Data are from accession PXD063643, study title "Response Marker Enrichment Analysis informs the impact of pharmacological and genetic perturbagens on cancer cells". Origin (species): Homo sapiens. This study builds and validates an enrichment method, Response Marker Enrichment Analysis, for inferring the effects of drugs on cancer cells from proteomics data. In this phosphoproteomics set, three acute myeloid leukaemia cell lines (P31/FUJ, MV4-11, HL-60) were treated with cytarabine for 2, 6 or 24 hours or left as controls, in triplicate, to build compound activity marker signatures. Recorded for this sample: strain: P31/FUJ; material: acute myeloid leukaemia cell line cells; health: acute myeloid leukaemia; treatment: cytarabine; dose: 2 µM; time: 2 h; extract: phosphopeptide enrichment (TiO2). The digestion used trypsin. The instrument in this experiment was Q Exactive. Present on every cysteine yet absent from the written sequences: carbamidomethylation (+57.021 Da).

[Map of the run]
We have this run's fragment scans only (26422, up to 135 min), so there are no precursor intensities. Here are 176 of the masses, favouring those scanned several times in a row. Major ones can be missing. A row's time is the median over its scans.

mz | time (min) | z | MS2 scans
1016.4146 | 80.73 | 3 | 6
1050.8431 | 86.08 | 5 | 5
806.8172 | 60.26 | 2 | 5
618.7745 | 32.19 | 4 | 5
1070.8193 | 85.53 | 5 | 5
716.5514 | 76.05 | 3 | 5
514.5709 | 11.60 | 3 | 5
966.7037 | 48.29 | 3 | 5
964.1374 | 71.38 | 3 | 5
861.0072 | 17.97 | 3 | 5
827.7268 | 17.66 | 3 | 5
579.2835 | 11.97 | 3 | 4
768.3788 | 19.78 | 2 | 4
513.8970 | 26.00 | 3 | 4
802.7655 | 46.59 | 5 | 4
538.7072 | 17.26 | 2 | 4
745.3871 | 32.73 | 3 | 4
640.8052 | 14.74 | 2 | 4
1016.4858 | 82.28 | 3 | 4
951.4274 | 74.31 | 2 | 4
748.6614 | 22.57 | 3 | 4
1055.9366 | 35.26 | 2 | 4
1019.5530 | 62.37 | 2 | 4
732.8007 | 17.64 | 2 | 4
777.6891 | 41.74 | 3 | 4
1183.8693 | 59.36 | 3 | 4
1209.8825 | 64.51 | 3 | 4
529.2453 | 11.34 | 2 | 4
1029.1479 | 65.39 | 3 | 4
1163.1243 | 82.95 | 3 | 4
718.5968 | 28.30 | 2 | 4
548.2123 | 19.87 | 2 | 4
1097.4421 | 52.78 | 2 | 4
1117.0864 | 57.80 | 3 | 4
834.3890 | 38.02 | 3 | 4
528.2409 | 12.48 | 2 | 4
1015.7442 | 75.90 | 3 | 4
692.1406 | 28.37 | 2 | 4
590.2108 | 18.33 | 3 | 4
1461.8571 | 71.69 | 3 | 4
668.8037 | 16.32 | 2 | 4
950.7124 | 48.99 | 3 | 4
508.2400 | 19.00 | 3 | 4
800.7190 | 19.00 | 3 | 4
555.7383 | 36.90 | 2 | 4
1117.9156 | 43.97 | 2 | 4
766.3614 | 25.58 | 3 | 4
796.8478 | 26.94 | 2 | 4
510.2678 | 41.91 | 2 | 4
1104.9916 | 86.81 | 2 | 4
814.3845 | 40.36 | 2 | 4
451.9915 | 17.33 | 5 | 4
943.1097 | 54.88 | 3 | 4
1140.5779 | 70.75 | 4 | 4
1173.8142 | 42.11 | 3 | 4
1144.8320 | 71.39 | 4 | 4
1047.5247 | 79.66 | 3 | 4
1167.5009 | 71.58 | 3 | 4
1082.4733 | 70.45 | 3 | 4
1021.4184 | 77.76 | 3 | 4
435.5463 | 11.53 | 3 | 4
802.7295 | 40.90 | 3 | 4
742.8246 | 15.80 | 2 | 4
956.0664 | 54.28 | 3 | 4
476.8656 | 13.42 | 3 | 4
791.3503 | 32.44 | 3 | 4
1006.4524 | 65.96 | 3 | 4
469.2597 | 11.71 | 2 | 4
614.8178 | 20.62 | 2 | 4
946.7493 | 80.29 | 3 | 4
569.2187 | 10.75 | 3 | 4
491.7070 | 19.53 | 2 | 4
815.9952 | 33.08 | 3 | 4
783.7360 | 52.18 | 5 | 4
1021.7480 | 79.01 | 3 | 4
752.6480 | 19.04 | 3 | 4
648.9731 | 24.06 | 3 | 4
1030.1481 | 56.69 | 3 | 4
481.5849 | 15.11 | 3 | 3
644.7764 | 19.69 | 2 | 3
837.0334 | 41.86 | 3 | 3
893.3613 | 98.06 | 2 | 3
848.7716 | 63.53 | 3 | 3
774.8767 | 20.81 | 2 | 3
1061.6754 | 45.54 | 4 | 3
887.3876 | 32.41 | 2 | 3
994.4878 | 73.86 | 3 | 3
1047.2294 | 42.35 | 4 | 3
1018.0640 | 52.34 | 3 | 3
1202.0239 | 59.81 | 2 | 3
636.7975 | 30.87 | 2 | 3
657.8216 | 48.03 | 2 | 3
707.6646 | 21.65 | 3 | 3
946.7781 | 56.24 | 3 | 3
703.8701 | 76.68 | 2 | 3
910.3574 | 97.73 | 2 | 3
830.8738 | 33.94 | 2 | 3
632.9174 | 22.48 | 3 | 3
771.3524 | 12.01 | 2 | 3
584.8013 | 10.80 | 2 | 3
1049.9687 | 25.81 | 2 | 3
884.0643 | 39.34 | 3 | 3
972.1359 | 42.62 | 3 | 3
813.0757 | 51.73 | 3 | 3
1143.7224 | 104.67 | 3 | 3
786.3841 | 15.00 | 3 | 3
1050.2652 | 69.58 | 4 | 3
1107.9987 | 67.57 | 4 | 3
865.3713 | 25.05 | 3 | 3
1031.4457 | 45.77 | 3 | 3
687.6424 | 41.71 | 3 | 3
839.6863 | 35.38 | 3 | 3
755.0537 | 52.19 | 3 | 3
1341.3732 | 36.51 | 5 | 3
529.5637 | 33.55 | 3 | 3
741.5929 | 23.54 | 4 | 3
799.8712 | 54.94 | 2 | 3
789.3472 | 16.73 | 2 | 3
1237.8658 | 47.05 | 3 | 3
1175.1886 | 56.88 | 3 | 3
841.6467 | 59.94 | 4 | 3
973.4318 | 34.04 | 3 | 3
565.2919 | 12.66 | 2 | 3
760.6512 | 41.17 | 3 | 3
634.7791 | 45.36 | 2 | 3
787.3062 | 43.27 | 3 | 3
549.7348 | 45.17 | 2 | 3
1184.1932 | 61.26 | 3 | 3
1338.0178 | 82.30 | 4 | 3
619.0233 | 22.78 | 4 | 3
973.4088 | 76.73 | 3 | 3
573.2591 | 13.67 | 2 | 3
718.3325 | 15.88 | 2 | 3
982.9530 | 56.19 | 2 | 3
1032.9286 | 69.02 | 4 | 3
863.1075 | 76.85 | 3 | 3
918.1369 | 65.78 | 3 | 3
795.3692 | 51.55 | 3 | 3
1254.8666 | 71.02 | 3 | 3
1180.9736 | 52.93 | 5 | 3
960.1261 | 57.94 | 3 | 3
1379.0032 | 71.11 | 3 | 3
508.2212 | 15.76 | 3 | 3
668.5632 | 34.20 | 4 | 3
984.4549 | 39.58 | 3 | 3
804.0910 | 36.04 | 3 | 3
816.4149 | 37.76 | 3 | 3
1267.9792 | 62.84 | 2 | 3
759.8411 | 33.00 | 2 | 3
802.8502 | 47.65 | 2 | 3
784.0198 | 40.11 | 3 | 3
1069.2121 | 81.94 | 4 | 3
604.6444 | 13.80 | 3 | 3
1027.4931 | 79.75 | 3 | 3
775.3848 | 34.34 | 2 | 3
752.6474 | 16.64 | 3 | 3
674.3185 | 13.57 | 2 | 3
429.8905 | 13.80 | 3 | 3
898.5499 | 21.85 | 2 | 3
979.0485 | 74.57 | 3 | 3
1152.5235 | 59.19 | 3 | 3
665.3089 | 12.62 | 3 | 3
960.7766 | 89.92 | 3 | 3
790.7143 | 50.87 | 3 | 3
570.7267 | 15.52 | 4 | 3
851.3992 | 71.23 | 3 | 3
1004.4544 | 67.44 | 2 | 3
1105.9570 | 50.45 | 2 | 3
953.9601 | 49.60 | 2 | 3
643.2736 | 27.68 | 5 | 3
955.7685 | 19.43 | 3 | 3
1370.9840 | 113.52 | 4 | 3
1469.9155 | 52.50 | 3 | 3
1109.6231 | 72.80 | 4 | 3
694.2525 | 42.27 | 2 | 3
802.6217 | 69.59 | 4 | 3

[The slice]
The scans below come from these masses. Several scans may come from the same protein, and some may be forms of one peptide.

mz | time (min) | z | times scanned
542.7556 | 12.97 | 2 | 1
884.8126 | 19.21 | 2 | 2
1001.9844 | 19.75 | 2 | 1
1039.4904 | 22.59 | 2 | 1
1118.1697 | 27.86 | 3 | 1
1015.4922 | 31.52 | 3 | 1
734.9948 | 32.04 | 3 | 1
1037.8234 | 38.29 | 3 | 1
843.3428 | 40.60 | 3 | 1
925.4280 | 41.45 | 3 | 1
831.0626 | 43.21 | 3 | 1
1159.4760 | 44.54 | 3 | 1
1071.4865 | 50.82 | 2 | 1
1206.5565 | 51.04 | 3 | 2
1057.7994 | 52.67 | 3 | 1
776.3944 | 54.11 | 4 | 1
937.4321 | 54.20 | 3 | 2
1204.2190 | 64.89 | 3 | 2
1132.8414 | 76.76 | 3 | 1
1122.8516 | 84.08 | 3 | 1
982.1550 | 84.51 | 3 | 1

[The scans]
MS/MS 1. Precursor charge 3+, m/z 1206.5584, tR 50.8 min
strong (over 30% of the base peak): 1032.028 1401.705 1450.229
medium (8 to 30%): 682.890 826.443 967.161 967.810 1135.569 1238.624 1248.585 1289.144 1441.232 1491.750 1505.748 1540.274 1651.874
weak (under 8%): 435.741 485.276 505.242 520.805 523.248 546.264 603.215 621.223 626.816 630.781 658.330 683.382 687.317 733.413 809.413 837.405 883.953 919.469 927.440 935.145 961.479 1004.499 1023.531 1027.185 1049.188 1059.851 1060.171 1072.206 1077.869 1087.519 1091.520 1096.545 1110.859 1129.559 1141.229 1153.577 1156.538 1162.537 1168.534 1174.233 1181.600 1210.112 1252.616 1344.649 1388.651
Best candidate: T(ph)ASTPT(ph)PPQTGGGLEPQAN(deam)GETPQVAVIVRPDDR, 0.90
Source protein: Eukaryotic translation initiation factor 4 gamma 1 (EIF4G1, Q04637)
Ion assignments: 1450.229: y28++, 1032.028: y19++, 1401.705: y27++, 826.443: y15++, 1441.232: y28-H2O++, 1238.624: y24++, 1289.144: y25++, 1540.274: y30-H3PO4++, 1491.750: y29-H3PO4++, 1651.874: y15, 682.890: y12++, 883.953: y16++, 1210.112: y23++, 435.741: y7++, 621.223: b6-H3PO4, 733.413: y13++, 1181.600: y22++, 1096.545: y20++, 1344.649: y26-NH3++, 485.276: y8++, 658.330: y5, 919.469: y17++

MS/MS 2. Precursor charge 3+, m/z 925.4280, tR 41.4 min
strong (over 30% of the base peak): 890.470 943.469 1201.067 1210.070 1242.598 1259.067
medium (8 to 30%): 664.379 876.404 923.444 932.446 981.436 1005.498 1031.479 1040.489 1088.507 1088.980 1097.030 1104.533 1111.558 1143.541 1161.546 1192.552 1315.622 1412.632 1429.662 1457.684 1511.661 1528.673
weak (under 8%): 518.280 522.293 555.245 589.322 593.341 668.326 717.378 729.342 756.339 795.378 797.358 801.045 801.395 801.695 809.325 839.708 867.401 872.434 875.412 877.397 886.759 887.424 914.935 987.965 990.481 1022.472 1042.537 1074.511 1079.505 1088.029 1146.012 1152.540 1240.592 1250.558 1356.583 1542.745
Best candidate: EKPELSEPSHLNGPSS(ph)DPEAAFLSR, 0.70; alternatively EKPELSEPSHLNGPS(ph)SDPEAAFLSR, 0.25
Source protein: Serine/threonine-protein kinase WNK1 (WNK1, Q9H4A3)
Ion assignments (first sequence): 890.470: y8, 1210.070: y23-H3PO4++, 1259.067: y23++, 932.446: y18-H3PO4++, 1429.662: y14-H3PO4, 981.436: y18++, 1097.030: y21-H3PO4++, 1161.546: y11-H3PO4, 1315.622: y13-H3PO4, 1005.498: y9, 1040.489: y20-H3PO4++, 664.379: y6, 795.378: b7-H2O, 1146.012: y21++, 1250.558: y23-NH3++, 1542.745: y15-H3PO4, 1074.511: y10-H3PO4, 1356.583: y12, 593.341: y5, 839.708: y23+++

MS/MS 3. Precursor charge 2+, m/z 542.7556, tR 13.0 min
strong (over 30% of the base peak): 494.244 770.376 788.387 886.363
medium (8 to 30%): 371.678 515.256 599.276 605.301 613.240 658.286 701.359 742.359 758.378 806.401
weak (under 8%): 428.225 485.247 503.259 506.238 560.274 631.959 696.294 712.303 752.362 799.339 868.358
Best candidate: VVSSVSSS(ph)PR, 0.80; alternatively VVSSVSS(ph)SPR, 0.15
Source protein: Lysine-specific demethylase 5A (KDM5A, P29375)
Ion assignments (first sequence): 788.387: y8-H3PO4, 886.363: y8, 613.240: y5, 515.256: y5-H3PO4, 701.359: y7-H3PO4, 428.225: y4-H3PO4, 799.339: y7, 712.303: y6, 868.358: y8-H2O

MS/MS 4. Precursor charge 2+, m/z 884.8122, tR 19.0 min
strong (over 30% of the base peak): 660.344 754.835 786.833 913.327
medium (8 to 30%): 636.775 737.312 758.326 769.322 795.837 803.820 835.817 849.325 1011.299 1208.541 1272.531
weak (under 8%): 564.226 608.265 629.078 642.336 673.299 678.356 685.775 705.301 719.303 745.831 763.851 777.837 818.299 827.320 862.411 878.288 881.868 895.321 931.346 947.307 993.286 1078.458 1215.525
Best candidate: none found

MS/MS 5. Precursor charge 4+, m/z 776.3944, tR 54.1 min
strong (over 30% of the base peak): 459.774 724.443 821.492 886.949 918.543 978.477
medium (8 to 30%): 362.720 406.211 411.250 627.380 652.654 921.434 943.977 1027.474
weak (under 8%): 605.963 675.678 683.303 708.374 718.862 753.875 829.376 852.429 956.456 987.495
Best candidate: NSPGLGSLVS(ph)PHGPHMPPAASIPPPPGLGGVK, 0.30; alternatively NS(ph)PGLGSLVSPHGPHMPPAASIPPPPGLGGVK, 0.25; alternatively NSPGLGS(ph)LVSPHGPHMPPAASIPPPPGLGGVK, 0.05
Source protein: RING finger protein 214 (RNF214, Q8ND24), if the peptide is right
Ion assignments (first sequence): 918.543: y10, 459.774: y10++, 724.443: y8, 821.492: y9, 411.250: y9++, 362.720: y8++, 627.380: y7, 943.977: b20-H3PO4++, 1027.474: b21-H2O++, 987.495: b21-H3PO4++, 708.374: b8-H2O

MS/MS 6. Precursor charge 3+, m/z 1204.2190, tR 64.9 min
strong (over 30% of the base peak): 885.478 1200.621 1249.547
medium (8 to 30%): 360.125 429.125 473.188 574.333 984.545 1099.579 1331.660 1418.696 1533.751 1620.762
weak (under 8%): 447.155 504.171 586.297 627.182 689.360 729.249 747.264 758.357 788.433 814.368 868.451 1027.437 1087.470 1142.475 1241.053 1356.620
Best candidate: (ac)-MDSAGQDINLNS(ph)PNKGLLSDSMTDVPVDTGVAAR, 0.85
Source protein: Tumor protein D54 (TPD52L2, O43399)
Ion assignments: 885.478: y9, 1200.621: y12, 984.545: y10, 1620.762: y16, 1418.696: y14, 1099.579: y11, 574.333: y6, 1533.751: y15, 1331.660: y13, 1087.470: b10, 447.155: b4, 689.360: y7, 747.264: b7, 504.171: b5, 729.249: b7-H2O, 758.357: y15-H2O++, 868.451: y9-NH3, 788.433: y8

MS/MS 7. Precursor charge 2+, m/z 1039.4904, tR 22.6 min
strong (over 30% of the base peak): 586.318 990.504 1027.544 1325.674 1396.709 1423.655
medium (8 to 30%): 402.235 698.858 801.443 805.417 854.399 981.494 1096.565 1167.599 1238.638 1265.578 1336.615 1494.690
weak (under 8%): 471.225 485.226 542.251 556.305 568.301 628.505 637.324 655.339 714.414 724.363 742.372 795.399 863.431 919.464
Best candidate: AALDGGVASAAS(ph)PESKPSPGTK, 0.99
Source protein: Beta/gamma crystallin domain-containing protein 1 (CRYBG1, Q9Y4K1)
Ion assignments: 990.504: prec-H3PO4++, 1396.709: y15-H3PO4, 1027.544: y10, 1325.674: y14-H3PO4, 1423.655: y14, 586.318: y6, 1494.690: y15, 1167.599: y12-H3PO4, 1238.638: y13-H3PO4, 402.235: y4, 805.417: y18-H3PO4++, 1096.565: y11-H3PO4, 1265.578: y12, 854.399: y18++, 1336.615: y13, 698.858: y15-H3PO4++, 801.443: y8, 919.464: y20-H3PO4++, 714.414: y7, 724.363: b9-H2O, 655.339: b8, 795.399: b10-H2O, 742.372: b9, 568.301: y6-H2O, 637.324: b8-H2O

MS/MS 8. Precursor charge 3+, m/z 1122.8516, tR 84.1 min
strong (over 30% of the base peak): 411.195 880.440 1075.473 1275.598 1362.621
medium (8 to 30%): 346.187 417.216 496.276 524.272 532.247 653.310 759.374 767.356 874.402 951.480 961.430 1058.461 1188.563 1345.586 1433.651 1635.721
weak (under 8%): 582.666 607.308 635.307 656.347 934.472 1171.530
Best candidate: (pyro)-QLADLENLAFVTDGNFDSASSLNSDNLDAGNR, 0.99
Source protein: tRNA (guanine(27)-N(2))-dimethyltransferase (TRMT1L, Q7Z2T5)
Ion assignments: 880.440: b8, 1075.473: y10, 1362.621: y13, 1275.598: y12, 961.430: y9, 524.272: b5, 1635.721: y16, 1188.563: y11, 417.216: y4, 653.310: b6, 532.247: y5, 1433.651: y14, 759.374: y7, 767.356: b7, 496.276: a5, 951.480: b9, 874.402: y8, 346.187: y3, 1058.461: y10-NH3, 1345.586: y13-NH3, 1171.530: y11-NH3, 635.307: b6-H2O

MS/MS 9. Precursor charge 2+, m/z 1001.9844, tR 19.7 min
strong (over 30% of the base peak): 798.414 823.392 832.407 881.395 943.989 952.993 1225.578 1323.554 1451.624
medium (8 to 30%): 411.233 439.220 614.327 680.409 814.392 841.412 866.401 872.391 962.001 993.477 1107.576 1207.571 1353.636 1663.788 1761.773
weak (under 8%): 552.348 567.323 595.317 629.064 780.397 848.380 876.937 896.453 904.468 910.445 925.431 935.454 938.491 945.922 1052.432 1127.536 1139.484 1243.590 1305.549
Best candidate: LKPGGVGAPSSSS(ph)PSPSPSAR, 0.80; alternatively LKPGGVGAPSSS(ph)SPSPSPSAR, 0.05
Source protein: Symplekin (SYMPK, Q92797)
Ion assignments (first sequence): 881.395: y19++, 1323.554: y13, 952.993: prec-H3PO4++, 1225.578: y13-H3PO4, 832.407: y19-H3PO4++, 798.414: y8, 1451.624: y15, 1353.636: y15-H3PO4, 1761.773: y19, 1663.788: y19-H3PO4, 614.327: y6, 1107.576: b13-H3PO4, 872.391: y19-H2O++, 680.409: b8, 993.477: prec-NH3++, 896.453: y20-H3PO4++, 1305.549: y13-H2O, 1139.484: y11, 552.348: b6, 1052.432: y10, 780.397: y8-H2O

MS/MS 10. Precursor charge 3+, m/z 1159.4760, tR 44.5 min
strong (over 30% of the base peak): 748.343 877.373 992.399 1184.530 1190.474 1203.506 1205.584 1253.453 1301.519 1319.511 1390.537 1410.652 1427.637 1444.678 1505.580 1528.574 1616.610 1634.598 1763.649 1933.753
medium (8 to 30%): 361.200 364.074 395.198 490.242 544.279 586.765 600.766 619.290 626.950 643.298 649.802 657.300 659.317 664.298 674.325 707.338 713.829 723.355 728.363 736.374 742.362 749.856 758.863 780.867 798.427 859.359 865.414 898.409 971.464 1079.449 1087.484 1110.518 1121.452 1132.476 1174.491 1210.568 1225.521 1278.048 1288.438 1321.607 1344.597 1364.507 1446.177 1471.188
Best candidate: GPPTQELDRDSEEEEEEDDEDGEDEEEVPK via the M+1 peak, 0.60
Source protein: Genetic suppressor element 1 (GSE1, Q14687), if the peptide is right
Ion assignments: 1505.580: y13, 1390.537: y12, 1763.649: y15, 1319.511: y22++, 1634.598: y14, 1616.610: b28++, 1364.507: b24-H2O++, 723.355: b7

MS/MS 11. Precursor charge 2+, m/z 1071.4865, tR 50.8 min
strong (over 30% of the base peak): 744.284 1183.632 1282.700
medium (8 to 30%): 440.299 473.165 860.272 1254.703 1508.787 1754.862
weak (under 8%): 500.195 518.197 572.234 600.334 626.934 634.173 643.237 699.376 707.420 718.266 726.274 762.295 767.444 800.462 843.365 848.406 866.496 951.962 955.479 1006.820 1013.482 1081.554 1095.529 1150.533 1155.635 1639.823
Best candidate: RLAVPTEVSTEVPEMDTS(ph)T, 0.60; alternatively RLAVPTEVSTEVPEMDT(ph)ST, 0.15; alternatively RLAVPTEVSTEVPEMDTST(ph), 0.15
Source protein: Zinc finger protein 593 (ZNF593, O00488)
Ion assignments (first sequence): 1282.700: b12, 1183.632: b11, 1254.703: a12, 1508.787: b14, 860.272: y7, 1754.862: b16, 440.299: b4, 1639.823: b15, 767.444: b7, 866.496: b8, 762.295: y7-H3PO4, 1155.635: a11, 634.173: y5

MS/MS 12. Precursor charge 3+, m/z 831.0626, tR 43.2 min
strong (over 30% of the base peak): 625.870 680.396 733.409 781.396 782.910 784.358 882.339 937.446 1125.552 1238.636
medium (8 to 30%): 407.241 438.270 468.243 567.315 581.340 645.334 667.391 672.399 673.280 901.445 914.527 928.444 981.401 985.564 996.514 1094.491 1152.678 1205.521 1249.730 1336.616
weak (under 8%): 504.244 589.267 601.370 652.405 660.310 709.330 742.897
Best candidate: VHGLPTTS(ph)PSGM(ox)NMAELAQQVVK, 0.30; alternatively VHGLPT(ph)TSPSGMNM(ox)AELAQQVVK, 0.10; alternatively VHGLPTT(ph)SPSGM(ox)NMAELAQQVVK, 0.05; alternatively VHGLPT(ph)TSPSGM(ox)NMAELAQQVVK, 0.05
Source protein: Transcription factor EB (TFEB, P19484), if the peptide is right
Ion assignments (first sequence): 672.399: y6, 985.564: y9, 914.527: y8, 407.241: b4, 601.370: y5

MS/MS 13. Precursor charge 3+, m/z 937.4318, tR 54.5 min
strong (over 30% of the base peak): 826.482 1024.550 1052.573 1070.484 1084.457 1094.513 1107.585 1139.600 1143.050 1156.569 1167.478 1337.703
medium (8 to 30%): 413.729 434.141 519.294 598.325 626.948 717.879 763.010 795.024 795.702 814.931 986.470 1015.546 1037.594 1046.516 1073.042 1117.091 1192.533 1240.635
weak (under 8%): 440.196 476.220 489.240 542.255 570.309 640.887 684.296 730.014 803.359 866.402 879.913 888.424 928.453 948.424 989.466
Best candidate: (ac)-ASEAPS(ph)PPRS(ph)PPPPTSPEPELAQLR, 0.90
Source protein: Angiogenic factor with G patch and FHA domains 1 (AGGF1, Q8N302)
Ion assignments: 1052.573: y9, 826.482: y7, 1337.703: y12, 1139.600: y10, 1084.457: b10-H3PO4, 1156.569: y21-H3PO4++, 1024.550: y19-H3PO4++, 1240.635: y11, 717.879: y13++, 814.931: y15++, 570.309: y10++

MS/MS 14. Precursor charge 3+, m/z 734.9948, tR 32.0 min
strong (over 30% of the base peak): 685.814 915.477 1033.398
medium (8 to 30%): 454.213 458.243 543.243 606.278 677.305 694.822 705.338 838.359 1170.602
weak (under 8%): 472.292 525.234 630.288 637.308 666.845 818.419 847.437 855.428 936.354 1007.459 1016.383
Best candidate: TPESQPDT(ph)PPGTPLVSQDEK, 0.75; alternatively T(ph)PESQPDTPPGTPLVSQDEK, 0.05
Source protein: Bifunctional polynucleotide phosphatase/kinase (PNKP, Q96T60)
Ion assignments (first sequence): 915.477: y8, 1033.398: b9, 606.278: y5, 838.359: b8-H3PO4, 705.338: y6, 543.243: b5, 458.243: y8++, 1170.602: y11, 818.419: y7, 525.234: b5-H2O

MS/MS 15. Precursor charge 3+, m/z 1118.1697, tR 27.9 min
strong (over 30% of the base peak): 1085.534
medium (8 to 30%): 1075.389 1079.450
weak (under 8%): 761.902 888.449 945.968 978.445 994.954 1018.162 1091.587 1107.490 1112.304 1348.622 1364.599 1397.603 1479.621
Best candidate: SDSIRPALNSPVERPSS(ph)DQEEGETSAQTER, 0.25; alternatively SDSIRPALNSPVERPS(ph)SDQEEGETSAQTER, 0.20; alternatively SDSIRPALNS(ph)PVERPSSDQEEGETSAQTER, 0.15
Source protein: E3 ubiquitin-protein ligase AMFR (AMFR, Q9UKV5), if the peptide is right
Ion assignments (first sequence): 1364.599: y12, 945.968: b18-H3PO4++, 1348.622: y25-H3PO4++, 761.902: b14++, 888.449: b17-H3PO4++, 1107.490: y10, 1397.603: y25++, 1479.621: y13, 994.954: b18++, 978.445: y9

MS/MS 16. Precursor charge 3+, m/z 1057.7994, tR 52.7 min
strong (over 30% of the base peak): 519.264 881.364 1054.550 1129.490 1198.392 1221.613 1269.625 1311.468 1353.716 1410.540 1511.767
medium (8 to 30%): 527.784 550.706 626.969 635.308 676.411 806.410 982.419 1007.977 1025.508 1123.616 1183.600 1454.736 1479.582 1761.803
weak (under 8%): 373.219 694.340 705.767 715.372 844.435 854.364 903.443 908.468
Best candidate: (ac)-AARDS(ph)DSEEDLVSYGTGLEPLEEGERPK, 0.50; alternatively (ac)-AARDSDS(ph)EEDLVSYGTGLEPLEEGERPK, 0.40
Source protein: G patch domain-containing protein 1 (GPATCH1, Q9BRR8)
Ion assignments (first sequence): 1054.550: y9, 1410.540: b12, 1511.767: y14, 1311.468: b11, 1198.392: b10, 1353.716: y12, 519.264: y9-NH3++, 1183.600: y10, 1479.582: b13-H2O, 1454.736: y13, 527.784: y9++, 550.706: b10-H3PO4++, 705.767: b12++, 715.372: y6

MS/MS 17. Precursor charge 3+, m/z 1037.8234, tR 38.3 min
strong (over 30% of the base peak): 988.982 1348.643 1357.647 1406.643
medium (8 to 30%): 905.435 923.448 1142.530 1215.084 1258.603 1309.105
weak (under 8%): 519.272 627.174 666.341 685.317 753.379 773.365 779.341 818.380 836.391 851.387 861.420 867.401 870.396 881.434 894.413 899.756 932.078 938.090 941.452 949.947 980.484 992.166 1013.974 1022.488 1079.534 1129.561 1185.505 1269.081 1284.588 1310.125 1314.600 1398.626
Best candidate: VTVPTSGNTIES(ph)PLHENISNSTSFKDEK, 0.85
Source protein: Angiogenic factor with G patch and FHA domains 1 (AGGF1, Q8N302)
Ion assignments: 1357.647: y25-H3PO4++, 1406.643: y25++, 1258.603: y23-H3PO4++, 1142.530: y10, 1215.084: y22-H3PO4++, 923.448: y16++, 1309.105: y24-H3PO4++, 818.380: y14++, 938.090: y25+++, 941.452: y8, 1022.488: y18-H3PO4++, 753.379: y6, 666.341: y5, 519.272: y4

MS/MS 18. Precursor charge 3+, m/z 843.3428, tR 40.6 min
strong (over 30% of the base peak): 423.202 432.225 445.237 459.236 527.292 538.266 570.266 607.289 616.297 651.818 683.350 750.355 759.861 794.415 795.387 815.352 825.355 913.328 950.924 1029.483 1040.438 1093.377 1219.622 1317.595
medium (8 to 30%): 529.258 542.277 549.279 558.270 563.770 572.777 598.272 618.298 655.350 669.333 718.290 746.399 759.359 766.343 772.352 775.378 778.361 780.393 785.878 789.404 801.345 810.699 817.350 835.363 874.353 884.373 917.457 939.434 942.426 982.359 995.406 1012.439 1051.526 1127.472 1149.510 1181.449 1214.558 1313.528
Best candidate: DGLHFLPHASS(ph)SAQSPCGS(ph)PGMK, 0.55; alternatively DGLHFLPHASSSAQS(ph)PCGS(ph)PGMK, 0.20; alternatively DGLHFLPHAS(ph)SSAQSPCGS(ph)PGMK, 0.15; alternatively DGLHFLPHASSS(ph)AQSPCGS(ph)PGMK, 0.10
Source protein: Girdin (CCDC88A, Q3V6T2)
Ion assignments (first sequence): 815.352: y8-H3PO4, 432.225: y4, 683.350: b6, 913.328: y8, 459.236: b8++, 616.297: b12-H3PO4++, 570.266: b5, 423.202: b4, 651.818: b13-H3PO4++, 759.861: b15-H3PO4++ isotope, 538.266: b10++, 780.393: b7, 1181.449: y11-H2O, 558.270: y6-H3PO4, 874.353: y17-H3PO4++, 810.699: prec-H3PO4+++, 759.359: b15-H3PO4++, 982.359: y9-H2O, 572.777: b11-H3PO4++, 529.258: b10-H2O++, 718.290: y7-H3PO4, 917.457: b8, 655.350: a6

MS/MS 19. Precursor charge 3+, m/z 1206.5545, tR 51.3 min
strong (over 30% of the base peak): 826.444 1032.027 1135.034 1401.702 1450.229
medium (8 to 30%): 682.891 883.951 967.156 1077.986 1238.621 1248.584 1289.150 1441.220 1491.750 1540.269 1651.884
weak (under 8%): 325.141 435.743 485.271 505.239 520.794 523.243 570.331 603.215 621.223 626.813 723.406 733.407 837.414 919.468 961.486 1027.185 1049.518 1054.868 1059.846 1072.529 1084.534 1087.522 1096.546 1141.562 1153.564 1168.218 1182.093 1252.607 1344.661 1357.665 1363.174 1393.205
Same precursor as scan 1. A modification may sit on another residue here, which would move the fragments between the two sites. Recurring here: that scan's y13++, y15, y15++, y16++, y17++, y19++, y20++ and y24++.
Best candidate: T(ph)ASTPTPPQT(ph)GGGLEPQAN(deam)GETPQVAVIVRPDDR, 0.90
Source protein: Eukaryotic translation initiation factor 4 gamma 1 (EIF4G1, Q04637)
Ion assignments: 826.444: y15++, 1032.027: y19++, 1441.220: y28-H3PO4++, 1238.621: y24++, 1651.884: y15, 1540.269: y30-H3PO4++, 883.951: y16++, 682.891: y12++, 1491.750: y29-H3PO4++, 621.223: b6-H2O, 733.407: y13++, 1096.546: y20++, 520.794: y9++, 435.743: y7++, 919.468: y17++, 570.331: y10++, 485.271: y8++

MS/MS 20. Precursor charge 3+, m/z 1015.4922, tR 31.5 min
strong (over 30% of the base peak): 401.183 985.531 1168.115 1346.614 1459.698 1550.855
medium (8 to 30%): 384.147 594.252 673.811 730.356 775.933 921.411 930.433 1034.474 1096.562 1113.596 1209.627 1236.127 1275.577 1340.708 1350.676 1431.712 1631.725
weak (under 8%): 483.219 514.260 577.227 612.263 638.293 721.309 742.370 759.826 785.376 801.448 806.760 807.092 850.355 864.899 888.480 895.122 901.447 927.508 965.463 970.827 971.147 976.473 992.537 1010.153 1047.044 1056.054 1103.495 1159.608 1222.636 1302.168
Best candidate: QTDPST(ph)PQQESSKPLGGIQPSSQTIQPK, 0.75; alternatively QTDPS(ph)TPQQESSKPLGGIQPSSQTIQPK, 0.10
Source protein: Cyclin-dependent kinase 13 (CDK13, Q14004)
Ion assignments (first sequence): 1168.115: y22++, 985.531: y9, 1550.855: y15, 1350.676: y25++, 1340.708: y13, 1113.596: y10, 775.933: y15++, 1096.562: y10-NH3, 1159.608: y22-NH3++, 483.219: PQQE internal, 1047.044: y20-NH3++, 612.263: b6-H3PO4, 888.480: y8, 801.448: y7

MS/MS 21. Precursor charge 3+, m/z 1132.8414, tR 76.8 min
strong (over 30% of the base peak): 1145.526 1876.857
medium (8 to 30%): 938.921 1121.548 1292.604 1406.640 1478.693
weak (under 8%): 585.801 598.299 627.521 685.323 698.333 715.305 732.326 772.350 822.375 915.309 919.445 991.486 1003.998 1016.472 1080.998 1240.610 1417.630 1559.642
Best candidate: SVTQATQTS(ph)PGVPWPSQSANFPEFSFDFTR, 0.35; alternatively S(ph)VTQATQTSPGVPWPSQSANFPEFSFDFTR, 0.10; alternatively SVTQATQT(ph)SPGVPWPSQSANFPEFSFDFTR, 0.05
Source protein: Bridge-like lipid transfer protein family member 3B (BLTP3B, A0JNW5), if the peptide is right
Ion assignments (first sequence): 1145.526: y9, 1876.857: y16, 1406.640: y11, 1292.604: y10, 938.921: y16++, 772.350: y6, 698.333: b7-H2O, 919.445: y7, 685.323: y5

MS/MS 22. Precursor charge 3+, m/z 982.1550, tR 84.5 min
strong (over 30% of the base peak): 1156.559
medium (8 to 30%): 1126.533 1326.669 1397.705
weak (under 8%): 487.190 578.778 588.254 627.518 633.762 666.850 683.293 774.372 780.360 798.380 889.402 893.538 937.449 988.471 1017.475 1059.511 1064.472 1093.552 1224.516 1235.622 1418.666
Best candidate: ASQS(ph)MPTIPALALSVAGIPGLDEANTSPR, 0.30; alternatively AS(ph)QSMPTIPALALSVAGIPGLDEANTSPR, 0.25; alternatively ASQSMPT(ph)IPALALSVAGIPGLDEANTSPR, 0.20; alternatively ASQSMPTIPALALS(ph)VAGIPGLDEANTSPR, 0.10
Source protein: Dedicator of cytokinesis protein 2 (DOCK2, Q92608)
Ion assignments (first sequence): 1156.559: y11, 1326.669: y13, 1397.705: y14, 578.778: y11++, 1059.511: y10, 798.380: b8-H3PO4, 774.372: y7, 889.402: y8

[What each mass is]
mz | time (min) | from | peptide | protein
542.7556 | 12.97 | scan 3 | VVSSVSSS(ph)PR (site uncertain) | KDM5A
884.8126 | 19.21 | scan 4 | not assigned | -
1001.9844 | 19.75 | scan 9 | LKPGGVGAPSSSS(ph)PSPSPSAR (site uncertain) | SYMPK
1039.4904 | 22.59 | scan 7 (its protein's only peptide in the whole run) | AALDGGVASAAS(ph)PESKPSPGTK | CRYBG1 (rests on one peptide)
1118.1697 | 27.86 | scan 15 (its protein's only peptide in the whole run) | SDSIRPALNSPVERPSS(ph)DQEEGETSAQTER (only a guess) | AMFR, if the peptide is right (rests on one peptide)
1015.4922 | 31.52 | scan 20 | QTDPST(ph)PQQESSKPLGGIQPSSQTIQPK (site uncertain) | CDK13
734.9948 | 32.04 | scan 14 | TPESQPDT(ph)PPGTPLVSQDEK (site uncertain) | PNKP
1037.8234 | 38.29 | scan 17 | VTVPTSGNTIES(ph)PLHENISNSTSFKDEK | AGGF1
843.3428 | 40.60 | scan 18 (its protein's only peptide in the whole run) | DGLHFLPHASS(ph)SAQSPCGS(ph)PGMK (site uncertain) | CCDC88A (rests on one peptide)
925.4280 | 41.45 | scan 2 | EKPELSEPSHLNGPSS(ph)DPEAAFLSR (site uncertain) | WNK1
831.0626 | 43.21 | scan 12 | VHGLPTTS(ph)PSGM(ox)NMAELAQQVVK (only a guess) | TFEB, if the peptide is right
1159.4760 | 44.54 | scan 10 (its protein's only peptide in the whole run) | GPPTQELDRDSEEEEEEDDEDGEDEEEVPK via the M+1 peak (uncertain) | GSE1, if the peptide is right (rests on one peptide)
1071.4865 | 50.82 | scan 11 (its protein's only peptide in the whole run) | RLAVPTEVSTEVPEMDTS(ph)T (site uncertain) | ZNF593 (rests on one peptide)
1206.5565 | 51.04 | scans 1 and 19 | T(ph)ASTPTPPQT(ph)GGGLEPQAN(deam)GETPQVAVIVRPDDR | EIF4G1
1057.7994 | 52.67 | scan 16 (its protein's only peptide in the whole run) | (ac)-AARDS(ph)DSEEDLVSYGTGLEPLEEGERPK (site uncertain) | GPATCH1 (rests on one peptide)
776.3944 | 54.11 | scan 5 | NSPGLGSLVS(ph)PHGPHMPPAASIPPPPGLGGVK (only a guess) | RNF214, if the peptide is right
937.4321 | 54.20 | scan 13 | (ac)-ASEAPS(ph)PPRS(ph)PPPPTSPEPELAQLR | AGGF1
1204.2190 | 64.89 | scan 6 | (ac)-MDSAGQDINLNS(ph)PNKGLLSDSMTDVPVDTGVAAR | TPD52L2
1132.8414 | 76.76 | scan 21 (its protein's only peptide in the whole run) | SVTQATQTS(ph)PGVPWPSQSANFPEFSFDFTR (only a guess) | BLTP3B, if the peptide is right (rests on one peptide)
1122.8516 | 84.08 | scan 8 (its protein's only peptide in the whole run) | (pyro)-QLADLENLAFVTDGNFDSASSLNSDNLDAGNR | TRMT1L (rests on one peptide)
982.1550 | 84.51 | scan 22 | ASQS(ph)MPTIPALALSVAGIPGLDEANTSPR (site uncertain) | DOCK2

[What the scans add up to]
- Scans 13 and 17: 2 peptides of Angiogenic factor with G patch and FHA domains 1 (AGGF1, Q8N302). These scans cover residues 2-26 and 333-360 of its 714 residues.